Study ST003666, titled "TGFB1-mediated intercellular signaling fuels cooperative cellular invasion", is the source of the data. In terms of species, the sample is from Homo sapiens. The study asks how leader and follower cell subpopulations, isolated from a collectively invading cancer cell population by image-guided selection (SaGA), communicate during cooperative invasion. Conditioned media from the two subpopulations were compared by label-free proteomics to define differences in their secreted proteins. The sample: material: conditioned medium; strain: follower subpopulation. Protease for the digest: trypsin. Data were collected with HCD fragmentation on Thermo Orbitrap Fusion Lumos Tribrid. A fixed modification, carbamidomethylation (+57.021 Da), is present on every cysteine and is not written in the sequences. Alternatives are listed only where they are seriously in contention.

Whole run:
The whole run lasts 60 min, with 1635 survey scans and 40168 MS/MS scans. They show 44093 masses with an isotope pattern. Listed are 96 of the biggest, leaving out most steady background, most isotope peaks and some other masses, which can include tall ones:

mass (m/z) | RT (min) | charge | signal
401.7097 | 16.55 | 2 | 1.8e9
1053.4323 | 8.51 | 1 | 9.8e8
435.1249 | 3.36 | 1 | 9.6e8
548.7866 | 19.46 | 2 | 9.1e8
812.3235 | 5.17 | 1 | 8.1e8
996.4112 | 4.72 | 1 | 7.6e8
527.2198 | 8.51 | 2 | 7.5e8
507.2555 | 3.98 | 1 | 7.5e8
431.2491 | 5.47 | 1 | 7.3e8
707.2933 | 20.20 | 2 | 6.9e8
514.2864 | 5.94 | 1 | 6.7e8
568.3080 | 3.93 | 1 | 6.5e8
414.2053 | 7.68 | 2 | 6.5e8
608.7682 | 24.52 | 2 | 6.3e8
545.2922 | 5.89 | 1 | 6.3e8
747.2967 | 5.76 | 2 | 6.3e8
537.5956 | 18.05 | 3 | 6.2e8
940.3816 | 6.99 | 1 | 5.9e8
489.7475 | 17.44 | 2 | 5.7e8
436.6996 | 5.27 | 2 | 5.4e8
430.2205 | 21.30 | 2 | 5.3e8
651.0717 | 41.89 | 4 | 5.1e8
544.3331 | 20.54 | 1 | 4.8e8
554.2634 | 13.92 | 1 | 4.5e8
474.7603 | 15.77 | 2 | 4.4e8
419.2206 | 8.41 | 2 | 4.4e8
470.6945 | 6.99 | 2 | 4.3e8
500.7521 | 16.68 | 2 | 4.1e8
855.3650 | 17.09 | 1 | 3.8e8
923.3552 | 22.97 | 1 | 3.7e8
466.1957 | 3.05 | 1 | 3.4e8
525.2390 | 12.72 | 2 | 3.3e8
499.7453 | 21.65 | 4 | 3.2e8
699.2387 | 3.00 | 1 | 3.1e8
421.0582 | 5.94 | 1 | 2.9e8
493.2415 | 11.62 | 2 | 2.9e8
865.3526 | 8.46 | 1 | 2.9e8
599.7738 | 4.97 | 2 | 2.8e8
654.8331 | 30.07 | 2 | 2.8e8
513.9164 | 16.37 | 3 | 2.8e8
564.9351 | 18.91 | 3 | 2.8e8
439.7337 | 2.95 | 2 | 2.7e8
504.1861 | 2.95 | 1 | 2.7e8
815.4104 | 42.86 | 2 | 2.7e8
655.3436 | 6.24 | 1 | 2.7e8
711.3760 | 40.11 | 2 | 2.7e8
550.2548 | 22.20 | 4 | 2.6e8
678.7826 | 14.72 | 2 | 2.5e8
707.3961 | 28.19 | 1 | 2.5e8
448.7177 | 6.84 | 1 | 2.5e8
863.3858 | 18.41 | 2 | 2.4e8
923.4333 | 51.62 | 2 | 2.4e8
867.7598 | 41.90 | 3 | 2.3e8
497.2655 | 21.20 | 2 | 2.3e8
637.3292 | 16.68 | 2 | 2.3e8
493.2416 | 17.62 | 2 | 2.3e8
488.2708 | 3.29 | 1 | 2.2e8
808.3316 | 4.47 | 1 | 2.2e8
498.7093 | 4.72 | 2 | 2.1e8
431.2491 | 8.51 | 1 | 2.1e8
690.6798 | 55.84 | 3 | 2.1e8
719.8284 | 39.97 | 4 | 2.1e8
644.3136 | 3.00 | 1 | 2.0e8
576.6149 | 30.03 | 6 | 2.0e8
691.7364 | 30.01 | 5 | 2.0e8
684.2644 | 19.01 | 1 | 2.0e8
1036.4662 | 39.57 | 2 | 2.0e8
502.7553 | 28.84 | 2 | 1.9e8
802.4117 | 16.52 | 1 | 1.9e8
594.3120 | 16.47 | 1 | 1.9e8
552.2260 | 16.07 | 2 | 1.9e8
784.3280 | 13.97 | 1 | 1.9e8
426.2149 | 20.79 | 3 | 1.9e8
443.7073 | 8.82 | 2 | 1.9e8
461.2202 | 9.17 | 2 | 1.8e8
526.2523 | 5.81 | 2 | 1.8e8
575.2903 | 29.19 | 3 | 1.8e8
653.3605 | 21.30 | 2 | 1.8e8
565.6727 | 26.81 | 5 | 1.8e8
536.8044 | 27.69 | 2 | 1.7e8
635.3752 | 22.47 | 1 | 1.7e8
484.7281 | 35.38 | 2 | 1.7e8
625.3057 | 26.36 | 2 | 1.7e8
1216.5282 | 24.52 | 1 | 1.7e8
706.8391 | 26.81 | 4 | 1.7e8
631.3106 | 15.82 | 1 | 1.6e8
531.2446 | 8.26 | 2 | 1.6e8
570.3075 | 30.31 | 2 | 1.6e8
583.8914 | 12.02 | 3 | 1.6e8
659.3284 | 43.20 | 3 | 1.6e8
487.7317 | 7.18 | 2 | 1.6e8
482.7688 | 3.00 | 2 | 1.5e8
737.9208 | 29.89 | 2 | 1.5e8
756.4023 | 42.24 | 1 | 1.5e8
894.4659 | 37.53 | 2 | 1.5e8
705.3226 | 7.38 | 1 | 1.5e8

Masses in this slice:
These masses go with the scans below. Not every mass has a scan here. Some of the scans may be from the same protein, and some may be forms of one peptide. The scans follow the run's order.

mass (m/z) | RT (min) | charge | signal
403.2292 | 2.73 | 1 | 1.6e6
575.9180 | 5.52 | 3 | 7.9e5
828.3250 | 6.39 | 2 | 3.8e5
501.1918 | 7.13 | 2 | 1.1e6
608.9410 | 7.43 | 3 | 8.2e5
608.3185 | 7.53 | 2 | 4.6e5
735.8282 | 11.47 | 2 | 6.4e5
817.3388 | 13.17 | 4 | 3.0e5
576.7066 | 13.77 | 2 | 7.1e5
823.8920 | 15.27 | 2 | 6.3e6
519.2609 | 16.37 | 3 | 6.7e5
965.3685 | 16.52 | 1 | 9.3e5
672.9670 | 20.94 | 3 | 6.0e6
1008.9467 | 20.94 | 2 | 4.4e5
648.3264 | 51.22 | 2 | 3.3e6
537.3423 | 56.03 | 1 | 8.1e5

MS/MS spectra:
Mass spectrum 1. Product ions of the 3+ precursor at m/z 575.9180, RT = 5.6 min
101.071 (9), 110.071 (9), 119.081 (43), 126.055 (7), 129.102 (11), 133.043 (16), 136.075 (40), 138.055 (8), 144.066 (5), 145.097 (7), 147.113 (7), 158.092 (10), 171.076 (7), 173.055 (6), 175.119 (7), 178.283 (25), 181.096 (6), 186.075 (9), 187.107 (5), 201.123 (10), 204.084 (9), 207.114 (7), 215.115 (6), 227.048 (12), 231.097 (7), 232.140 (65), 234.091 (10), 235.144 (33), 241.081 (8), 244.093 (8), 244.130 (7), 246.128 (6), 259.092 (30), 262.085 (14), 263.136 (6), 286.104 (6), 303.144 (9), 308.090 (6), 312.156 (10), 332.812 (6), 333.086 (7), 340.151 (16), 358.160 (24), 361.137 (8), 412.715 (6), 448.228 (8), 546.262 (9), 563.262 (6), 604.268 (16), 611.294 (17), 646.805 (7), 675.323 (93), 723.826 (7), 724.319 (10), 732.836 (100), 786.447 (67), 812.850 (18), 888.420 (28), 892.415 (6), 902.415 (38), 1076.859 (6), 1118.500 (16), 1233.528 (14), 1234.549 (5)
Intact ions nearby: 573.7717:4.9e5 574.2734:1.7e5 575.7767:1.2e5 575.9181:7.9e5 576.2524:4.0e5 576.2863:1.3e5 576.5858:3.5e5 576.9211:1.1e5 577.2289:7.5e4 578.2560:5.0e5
Candidate: TCDGAYRPVCAQDGR
Certainty: firm
Alternatives: none
Protein: Agrin (AGRN, O00468)
Assignments: 101.071 Q immonium, 133.043 C(cam) immonium, 136.075 Y immonium, 158.092 y1-NH3+, 173.055 int(DG), 175.119 y1+, 215.115 y2-NH3+, 232.140 y2+, 234.091 a2+, 244.093 int(QD), 262.085 b2+, 333.086 int(CDG), 448.228 int(GAYR), 546.262 y5+, 611.294 y10++, 646.805 y11++, 675.323 y12++, 723.826 y13-H2O++, 724.319 y13-NH3++, 732.836 y13++, 812.850 y14++, 902.415 y8+

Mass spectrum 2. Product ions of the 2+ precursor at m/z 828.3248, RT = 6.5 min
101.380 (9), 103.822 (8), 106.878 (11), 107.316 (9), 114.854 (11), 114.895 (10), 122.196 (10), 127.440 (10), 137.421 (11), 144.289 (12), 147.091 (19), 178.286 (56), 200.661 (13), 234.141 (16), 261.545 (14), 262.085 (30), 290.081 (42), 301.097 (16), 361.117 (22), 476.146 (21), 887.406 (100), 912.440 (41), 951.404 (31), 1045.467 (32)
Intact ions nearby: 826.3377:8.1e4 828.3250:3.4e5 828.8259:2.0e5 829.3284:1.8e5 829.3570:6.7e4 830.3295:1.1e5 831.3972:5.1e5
Candidate: CEADASAPATCAEM[+15.9949]R
Certainty: fair
Alternatives: CEADASAP[+15.9949]ATCAEMR - speculative
Protein: Agrin (AGRN, O00468)
Assignments, assuming the first: 262.085 a2+, 290.081 b2+, 361.117 b3+, 476.146 b4+, 887.406 y8-CH4SO+, 951.404 y8+, 1045.467 y10-CH4SO+

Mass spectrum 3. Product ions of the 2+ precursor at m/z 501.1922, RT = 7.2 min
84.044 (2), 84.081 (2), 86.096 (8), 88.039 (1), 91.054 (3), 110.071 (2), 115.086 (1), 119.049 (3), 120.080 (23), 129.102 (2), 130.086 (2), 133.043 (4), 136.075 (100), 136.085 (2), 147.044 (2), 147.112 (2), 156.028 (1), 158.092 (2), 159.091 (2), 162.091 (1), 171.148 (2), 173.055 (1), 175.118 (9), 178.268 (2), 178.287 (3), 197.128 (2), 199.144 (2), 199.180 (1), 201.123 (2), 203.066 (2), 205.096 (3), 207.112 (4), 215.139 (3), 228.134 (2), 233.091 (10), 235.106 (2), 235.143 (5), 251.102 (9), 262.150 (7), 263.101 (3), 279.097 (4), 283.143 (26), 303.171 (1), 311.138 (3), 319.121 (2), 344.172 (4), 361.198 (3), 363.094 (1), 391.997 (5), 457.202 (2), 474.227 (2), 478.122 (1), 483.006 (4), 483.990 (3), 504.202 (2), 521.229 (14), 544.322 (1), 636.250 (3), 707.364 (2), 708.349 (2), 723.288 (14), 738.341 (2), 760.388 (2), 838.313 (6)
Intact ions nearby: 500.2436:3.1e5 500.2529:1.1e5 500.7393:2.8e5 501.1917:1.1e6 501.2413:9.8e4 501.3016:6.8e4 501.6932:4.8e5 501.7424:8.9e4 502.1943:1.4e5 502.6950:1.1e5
Candidate: YDSDCWR
Certainty: firm
Alternatives: none
Protein: Agrin (AGRN, O00468)
Assignments: 88.039 D immonium, 133.043 C(cam) immonium, 136.075 Y immonium, 158.092 y1-NH3+, 159.091 W immonium, 175.118 y1+, 203.066 int(DS), 251.102 a2+, 279.097 b2+, 344.172 y2-NH3+, 361.198 y2+, 363.094 int(SDC), 478.122 int(DSDC), 504.202 y3-NH3+, 521.229 y3+, 636.250 y4+, 723.288 y5+, 838.313 y6+

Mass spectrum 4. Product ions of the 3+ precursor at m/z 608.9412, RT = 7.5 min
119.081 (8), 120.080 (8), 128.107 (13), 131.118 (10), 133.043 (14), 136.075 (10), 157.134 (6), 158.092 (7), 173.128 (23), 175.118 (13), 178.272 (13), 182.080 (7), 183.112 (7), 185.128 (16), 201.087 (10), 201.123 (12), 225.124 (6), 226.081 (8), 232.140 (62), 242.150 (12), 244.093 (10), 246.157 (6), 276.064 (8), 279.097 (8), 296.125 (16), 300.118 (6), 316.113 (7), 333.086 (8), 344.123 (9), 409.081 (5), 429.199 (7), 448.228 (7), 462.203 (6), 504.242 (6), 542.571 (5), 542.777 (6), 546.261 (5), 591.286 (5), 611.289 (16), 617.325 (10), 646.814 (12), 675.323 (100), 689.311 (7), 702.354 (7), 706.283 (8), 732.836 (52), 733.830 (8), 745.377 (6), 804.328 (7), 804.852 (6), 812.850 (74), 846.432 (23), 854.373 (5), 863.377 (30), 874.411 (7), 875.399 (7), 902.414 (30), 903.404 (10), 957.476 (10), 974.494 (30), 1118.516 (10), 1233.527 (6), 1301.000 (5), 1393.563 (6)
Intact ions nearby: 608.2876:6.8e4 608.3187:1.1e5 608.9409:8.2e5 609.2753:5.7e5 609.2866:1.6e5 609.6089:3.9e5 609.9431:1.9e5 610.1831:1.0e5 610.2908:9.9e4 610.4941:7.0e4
Relative to scan 1, the neutral mass is about 99.07 Da heavier. The peaks in common include that scan's y2+, y5+, y8+, y10++, y11++, y12++, y13++ and y14++.
Candidate: VTCDGAYRPVCAQDGR
Certainty: firm
Alternatives: none
Protein: Agrin (AGRN, O00468)
Assignments: 133.043 C(cam) immonium, 136.075 Y immonium, 158.092 y1-NH3+, 173.128 a2+, 175.118 y1+, 183.112 b2-H2O+, 201.123 b2+, 232.140 y2+, 244.093 int(QD), 276.064 int(CD), 333.086 int(CDG), 448.228 int(GAYR), 462.203 b8++, 546.261 y5+, 611.289 y10++, 646.814 y11++, 675.323 y12++, 706.283 y6+, 732.836 y13++, 804.328 y14-NH3++, 812.850 y14++, 854.373 y15-H2O++, 863.377 y15++, 902.414 y8+

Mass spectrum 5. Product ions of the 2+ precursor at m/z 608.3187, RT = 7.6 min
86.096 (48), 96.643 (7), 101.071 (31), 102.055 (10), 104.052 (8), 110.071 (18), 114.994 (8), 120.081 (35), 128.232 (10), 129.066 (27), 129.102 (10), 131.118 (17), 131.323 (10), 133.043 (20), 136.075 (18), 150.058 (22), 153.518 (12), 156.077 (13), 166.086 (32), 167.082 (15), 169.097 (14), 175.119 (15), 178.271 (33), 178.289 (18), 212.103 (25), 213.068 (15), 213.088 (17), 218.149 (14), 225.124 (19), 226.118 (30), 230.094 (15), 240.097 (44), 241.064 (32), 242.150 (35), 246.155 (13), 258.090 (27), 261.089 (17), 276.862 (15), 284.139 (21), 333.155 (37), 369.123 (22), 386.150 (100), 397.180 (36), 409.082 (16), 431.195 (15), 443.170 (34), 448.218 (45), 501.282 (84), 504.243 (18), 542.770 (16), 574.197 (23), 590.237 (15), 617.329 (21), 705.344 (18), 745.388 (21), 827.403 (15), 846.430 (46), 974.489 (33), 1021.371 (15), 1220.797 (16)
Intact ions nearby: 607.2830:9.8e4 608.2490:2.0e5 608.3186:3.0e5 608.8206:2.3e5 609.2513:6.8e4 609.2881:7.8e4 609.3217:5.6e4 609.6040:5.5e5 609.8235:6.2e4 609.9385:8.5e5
Candidate: LQQTQIEEAR
Certainty: firm
Alternatives: none
Protein: Agrin (AGRN, O00468)
Assignments: 86.096 L/I immonium, 101.071 Q immonium, 102.055 E immonium, 175.119 y1+, 225.124 b2-NH3+, 242.150 b2+, 246.155 y2+, 504.243 y4+, 542.770 y9-H2O++, 617.329 y5+, 745.388 y6+, 846.430 y7+, 974.489 y8+

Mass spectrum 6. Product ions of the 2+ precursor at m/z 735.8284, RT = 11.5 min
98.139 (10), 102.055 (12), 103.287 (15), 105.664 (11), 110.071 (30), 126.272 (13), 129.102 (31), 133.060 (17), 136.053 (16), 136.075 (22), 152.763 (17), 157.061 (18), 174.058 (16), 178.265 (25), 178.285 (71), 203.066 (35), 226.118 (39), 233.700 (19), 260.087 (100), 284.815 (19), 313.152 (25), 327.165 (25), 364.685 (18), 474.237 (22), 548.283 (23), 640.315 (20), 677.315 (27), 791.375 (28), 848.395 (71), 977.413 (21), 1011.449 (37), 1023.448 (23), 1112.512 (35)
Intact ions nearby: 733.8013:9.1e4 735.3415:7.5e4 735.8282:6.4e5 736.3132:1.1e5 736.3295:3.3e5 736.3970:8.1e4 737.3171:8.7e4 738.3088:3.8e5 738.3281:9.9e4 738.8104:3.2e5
Candidate: SDGVTYGNECQLK
Certainty: firm
Alternatives: none
Protein: Agrin (AGRN, O00468)
Assignments: 102.055 E immonium, 129.102 y1-H2O+, 136.075 Y immonium, 203.066 b2+, 260.087 b3+, 548.283 y4+, 677.315 y5+, 791.375 y6+, 848.395 y7+, 1011.449 y8+, 1112.512 y9+

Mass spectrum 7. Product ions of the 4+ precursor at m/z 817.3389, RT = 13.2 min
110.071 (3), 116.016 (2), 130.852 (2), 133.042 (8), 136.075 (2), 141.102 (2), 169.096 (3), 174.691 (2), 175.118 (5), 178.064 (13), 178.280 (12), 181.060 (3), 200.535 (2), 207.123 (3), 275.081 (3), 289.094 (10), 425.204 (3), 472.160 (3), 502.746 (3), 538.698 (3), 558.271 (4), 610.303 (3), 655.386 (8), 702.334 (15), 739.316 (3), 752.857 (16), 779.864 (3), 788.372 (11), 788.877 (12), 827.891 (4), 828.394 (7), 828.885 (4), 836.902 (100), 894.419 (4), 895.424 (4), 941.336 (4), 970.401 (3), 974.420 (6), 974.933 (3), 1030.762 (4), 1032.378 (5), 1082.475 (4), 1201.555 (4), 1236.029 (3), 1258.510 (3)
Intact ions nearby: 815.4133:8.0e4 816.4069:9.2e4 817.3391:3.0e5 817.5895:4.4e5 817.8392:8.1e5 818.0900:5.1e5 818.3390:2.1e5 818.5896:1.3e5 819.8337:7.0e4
Candidate: CQCNPHGSYGGTCDPATGQCSCRPGVGGLR
Certainty: good
Alternatives: none
Protein: Agrin (AGRN, O00468)
Assignments: 110.071 H immonium, 133.042 a1+, 136.075 Y immonium, 141.102 int(PA-CO), 169.096 int(PA), 175.118 y1+, 275.081 int(CN), 289.094 b2+, 558.271 y16+++, 655.386 y7+, 702.334 y13++, 752.857 y14++, 779.864 y15-NH3++, 788.372 y15++, 788.877 y15++ iso1, 827.891 y16-H2O++, 828.394 y16-NH3++, 836.902 y16++, 894.419 y17++, 941.336 b8+, 1201.555 y11-NH3+

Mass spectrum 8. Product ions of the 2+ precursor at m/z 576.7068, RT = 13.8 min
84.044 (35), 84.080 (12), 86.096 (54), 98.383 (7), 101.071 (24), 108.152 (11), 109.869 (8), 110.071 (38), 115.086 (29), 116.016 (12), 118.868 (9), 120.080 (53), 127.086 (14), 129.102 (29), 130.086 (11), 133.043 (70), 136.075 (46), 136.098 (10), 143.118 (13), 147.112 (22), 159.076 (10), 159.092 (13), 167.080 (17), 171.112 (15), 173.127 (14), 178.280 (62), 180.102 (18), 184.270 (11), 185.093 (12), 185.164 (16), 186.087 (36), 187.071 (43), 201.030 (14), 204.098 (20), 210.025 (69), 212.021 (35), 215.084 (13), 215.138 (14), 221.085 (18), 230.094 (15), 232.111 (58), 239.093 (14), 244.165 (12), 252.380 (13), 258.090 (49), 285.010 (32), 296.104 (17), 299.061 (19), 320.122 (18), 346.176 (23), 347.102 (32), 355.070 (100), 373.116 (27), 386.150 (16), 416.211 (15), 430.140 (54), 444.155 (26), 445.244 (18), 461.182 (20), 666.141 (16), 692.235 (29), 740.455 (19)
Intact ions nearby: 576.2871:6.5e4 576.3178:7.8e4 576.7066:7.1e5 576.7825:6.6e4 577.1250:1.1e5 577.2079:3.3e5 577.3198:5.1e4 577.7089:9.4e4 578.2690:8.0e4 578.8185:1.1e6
Candidate: FDGPCDPCQG
Certainty: tentative
Alternatives: none
Protein: Agrin (AGRN, O00468), if the peptide is right
Assignments: 84.044 Q-NH3 immonium, 101.071 Q immonium, 120.080 F immonium, 133.043 C(cam) immonium, 186.087 y2-H2O+, 187.071 y2-NH3+, 204.098 y2+, 320.122 b3+, 347.102 y3-NH3+, 444.155 y4-NH3+, 461.182 y4+, 692.235 b6+

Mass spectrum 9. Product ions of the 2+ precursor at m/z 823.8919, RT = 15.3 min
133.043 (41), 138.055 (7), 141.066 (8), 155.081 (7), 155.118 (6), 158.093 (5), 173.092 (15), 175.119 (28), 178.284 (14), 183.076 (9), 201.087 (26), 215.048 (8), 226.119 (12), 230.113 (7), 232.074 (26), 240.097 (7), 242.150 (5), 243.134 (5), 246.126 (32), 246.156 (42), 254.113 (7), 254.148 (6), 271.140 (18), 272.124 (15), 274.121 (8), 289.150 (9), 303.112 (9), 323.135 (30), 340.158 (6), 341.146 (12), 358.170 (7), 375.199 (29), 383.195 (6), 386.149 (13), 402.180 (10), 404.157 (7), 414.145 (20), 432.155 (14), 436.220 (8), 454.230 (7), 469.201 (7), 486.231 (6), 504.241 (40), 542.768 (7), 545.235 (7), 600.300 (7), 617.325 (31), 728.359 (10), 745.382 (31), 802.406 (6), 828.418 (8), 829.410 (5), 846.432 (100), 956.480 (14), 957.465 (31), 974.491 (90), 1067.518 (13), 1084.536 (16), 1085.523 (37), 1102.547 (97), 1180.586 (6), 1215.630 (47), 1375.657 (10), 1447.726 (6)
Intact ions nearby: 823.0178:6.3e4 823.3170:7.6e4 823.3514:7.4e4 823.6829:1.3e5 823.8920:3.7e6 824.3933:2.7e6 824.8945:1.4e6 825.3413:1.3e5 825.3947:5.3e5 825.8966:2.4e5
Relative to scan 5, this peptide measures about 431.15 Da heavier. Recurring here: scan 5's y1+, y2+, y4+, y5+, y6+, y7+ and y8+.
Candidate: EAACLQQTQIEEAR
Certainty: firm
Alternatives: none
Protein: Agrin (AGRN, O00468)
Assignments: 133.043 C(cam) immonium, 158.093 y1-NH3+, 173.092 a2+, 175.119 y1+, 183.076 b2-H2O+, 201.087 b2+, 230.113 int(QT), 232.074 int(AC), 242.150 int(LQ), 243.134 int(IE), 246.126 int(CL-CO), 246.156 y2+, 254.113 b3-H2O+, 272.124 b3+, 274.121 int(CL), 303.112 int(AAC), 358.170 y3-NH3+, 375.199 y3+, 402.180 int(CLQ), 404.157 a4+, 414.145 b4-H2O+, 432.155 b4+, 486.231 y4-H2O+, 504.241 y4+, 542.768 y9-H2O++, 545.235 b5+, 600.300 y5-NH3+, 617.325 y5+, 728.359 y6-NH3+, 745.382 y6+, 828.418 y7-H2O+, 829.410 y7-NH3+, 846.432 y7+, 956.480 y8-H2O+, 957.465 y8-NH3+, 974.491 y8+, 1084.536 y9-H2O+, 1085.523 y9-NH3+, 1102.547 y9+, 1215.630 y10+, 1375.657 y11+

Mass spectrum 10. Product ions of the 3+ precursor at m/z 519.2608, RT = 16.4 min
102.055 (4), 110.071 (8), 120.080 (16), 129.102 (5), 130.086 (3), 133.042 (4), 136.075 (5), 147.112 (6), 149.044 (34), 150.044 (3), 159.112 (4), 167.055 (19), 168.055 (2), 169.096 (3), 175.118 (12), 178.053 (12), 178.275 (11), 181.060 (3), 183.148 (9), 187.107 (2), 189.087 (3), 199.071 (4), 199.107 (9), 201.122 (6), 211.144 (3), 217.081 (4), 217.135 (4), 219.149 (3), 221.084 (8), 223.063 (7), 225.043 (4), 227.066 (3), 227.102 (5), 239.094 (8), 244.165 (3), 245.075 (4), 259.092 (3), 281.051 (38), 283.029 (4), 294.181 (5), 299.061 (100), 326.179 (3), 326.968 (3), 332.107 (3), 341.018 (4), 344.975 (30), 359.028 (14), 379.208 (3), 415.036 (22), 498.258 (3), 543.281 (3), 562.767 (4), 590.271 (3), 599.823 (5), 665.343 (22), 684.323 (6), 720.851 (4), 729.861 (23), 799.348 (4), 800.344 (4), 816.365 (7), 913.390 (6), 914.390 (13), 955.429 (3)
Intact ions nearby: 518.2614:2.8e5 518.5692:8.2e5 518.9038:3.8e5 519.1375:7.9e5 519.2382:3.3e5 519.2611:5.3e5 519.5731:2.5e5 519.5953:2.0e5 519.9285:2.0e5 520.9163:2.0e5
Candidate: PEMLLRPESCPAR
Certainty: firm
Alternatives: none
Protein: Agrin (AGRN, O00468)
Assignments: 102.055 E immonium, 133.042 C(cam) immonium, 175.118 y1+, 199.107 a2+, 227.102 b2+, 326.179 y3-NH3+, 543.281 y9++, 590.271 y5+, 599.823 y10++, 665.343 y11++, 720.851 y12-H2O++, 729.861 y12++, 799.348 y7-NH3+, 800.344 y7-NH3+ iso1, 816.365 y7+, 955.429 y8-NH3+

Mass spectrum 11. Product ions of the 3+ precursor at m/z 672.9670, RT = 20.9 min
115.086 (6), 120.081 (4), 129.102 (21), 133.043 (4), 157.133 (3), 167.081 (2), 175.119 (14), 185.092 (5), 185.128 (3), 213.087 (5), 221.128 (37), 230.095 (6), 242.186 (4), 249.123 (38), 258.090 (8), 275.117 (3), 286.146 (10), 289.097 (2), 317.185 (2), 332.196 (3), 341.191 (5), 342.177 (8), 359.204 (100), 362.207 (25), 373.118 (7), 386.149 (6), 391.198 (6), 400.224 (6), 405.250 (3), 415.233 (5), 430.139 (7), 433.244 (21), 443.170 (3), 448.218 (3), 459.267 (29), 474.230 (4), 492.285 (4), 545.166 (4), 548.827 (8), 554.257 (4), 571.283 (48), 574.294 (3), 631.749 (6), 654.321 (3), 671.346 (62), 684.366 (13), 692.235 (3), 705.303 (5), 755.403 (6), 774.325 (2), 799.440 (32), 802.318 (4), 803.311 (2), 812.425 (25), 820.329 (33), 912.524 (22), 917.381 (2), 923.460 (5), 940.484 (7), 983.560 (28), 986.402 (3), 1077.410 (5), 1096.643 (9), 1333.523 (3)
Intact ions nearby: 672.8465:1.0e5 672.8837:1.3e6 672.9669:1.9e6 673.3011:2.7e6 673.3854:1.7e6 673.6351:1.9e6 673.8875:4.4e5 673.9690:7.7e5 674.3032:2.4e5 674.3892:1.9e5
Candidate: KFDGPCDPCQGALPDPSR
Certainty: firm
Alternatives: none
Protein: Agrin (AGRN, O00468)
Assignments: 120.081 F immonium, 133.043 C(cam) immonium, 157.133 int(AL-CO), 167.081 int(PS-H2O), 175.119 y1+, 185.092 int(PS), 185.128 int(AL), 213.087 int(DP), 230.095 int(PC-CO), 258.090 int(PC), 286.146 y5++, 289.097 int(CQ), 341.191 y3-H2O+, 342.177 y3-NH3+, 359.204 y3+, 373.118 int(PCD), 386.149 int(PCQ), 391.198 b3+, 430.139 int(DGPC), 443.170 int(PCQG), 448.218 b4+, 474.230 y4+, 554.257 y5-NH3+, 571.283 y5+, 631.749 b11++, 684.366 y6+, 705.303 b6+, 755.403 y7+, 802.318 b7-H2O+, 812.425 y8+, 820.329 b7+, 917.381 b8+, 923.460 y9-NH3+, 940.484 y9+, 1077.410 b9+, 1333.523 b12+

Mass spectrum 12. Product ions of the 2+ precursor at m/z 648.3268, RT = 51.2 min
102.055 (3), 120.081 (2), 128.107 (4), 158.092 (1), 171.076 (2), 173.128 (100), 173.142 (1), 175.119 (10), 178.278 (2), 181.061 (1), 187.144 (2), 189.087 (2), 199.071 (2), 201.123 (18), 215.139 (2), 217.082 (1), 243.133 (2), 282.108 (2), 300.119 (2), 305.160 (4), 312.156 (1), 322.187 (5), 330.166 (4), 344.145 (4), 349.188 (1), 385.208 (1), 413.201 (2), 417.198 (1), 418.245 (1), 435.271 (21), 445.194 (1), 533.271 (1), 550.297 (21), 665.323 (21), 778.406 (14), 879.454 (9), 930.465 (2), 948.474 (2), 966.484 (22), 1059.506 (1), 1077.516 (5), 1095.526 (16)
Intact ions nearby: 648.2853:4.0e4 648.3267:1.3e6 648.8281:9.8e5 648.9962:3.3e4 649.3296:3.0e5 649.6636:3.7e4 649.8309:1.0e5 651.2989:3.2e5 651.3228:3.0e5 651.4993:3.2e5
Candidate: SIESTLDDLFR
Certainty: firm
Alternatives: none
Protein: Agrin (AGRN, O00468)
Assignments: 102.055 E immonium, 120.081 F immonium, 158.092 y1-NH3+, 171.076 int(ST-H2O), 173.128 a2+, 175.119 y1+, 187.144 int(TL-CO), 189.087 int(ST), 199.071 int(ES-H2O), 201.123 b2+, 215.139 int(TL), 217.082 int(ES), 243.133 int(IE), 305.160 y2-NH3+, 312.156 b3-H2O+, 322.187 y2+, 330.166 b3+, 344.145 int(LDD), 417.198 b4+, 418.245 y3-NH3+, 435.271 y3+, 445.194 int(TLDD), 533.271 y4-NH3+, 550.297 y4+, 665.323 y5+, 778.406 y6+, 879.454 y7+, 948.474 y8-H2O+, 966.484 y8+, 1077.516 y9-H2O+, 1095.526 y9+

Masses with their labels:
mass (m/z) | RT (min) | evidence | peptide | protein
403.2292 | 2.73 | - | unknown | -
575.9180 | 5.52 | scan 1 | TCDGAYRPVCAQDGR | AGRN
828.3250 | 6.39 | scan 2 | CEADASAPATCAEM[+15.9949]R (site uncertain) | AGRN
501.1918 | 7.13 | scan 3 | YDSDCWR | AGRN
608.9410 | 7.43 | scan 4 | VTCDGAYRPVCAQDGR | AGRN
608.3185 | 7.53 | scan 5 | LQQTQIEEAR | AGRN
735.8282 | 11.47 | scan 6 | SDGVTYGNECQLK | AGRN
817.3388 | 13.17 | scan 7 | CQCNPHGSYGGTCDPATGQCSCRPGVGGLR | AGRN
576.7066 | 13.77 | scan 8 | FDGPCDPCQG (uncertain) | AGRN, if the peptide is right
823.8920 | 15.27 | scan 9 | EAACLQQTQIEEAR | AGRN
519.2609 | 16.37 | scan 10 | PEMLLRPESCPAR | AGRN
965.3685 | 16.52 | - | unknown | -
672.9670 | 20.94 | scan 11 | KFDGPCDPCQGALPDPSR | AGRN
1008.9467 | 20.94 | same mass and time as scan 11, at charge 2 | KFDGPCDPCQGALPDPSR | AGRN
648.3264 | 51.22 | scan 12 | SIESTLDDLFR | AGRN
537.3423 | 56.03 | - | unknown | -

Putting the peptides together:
- Scans 1, 2, 3, 4, 5, 6, 7, 9, 10, 11 and 12: 11 peptides of Agrin (AGRN, O00468). These scans cover residues 312-329, 340-352, 419-434, 436-442, 647-660, 793-822, 891-905, 939-951 and 1168-1178 of its 2068 residues. Scan 8 may belong here too.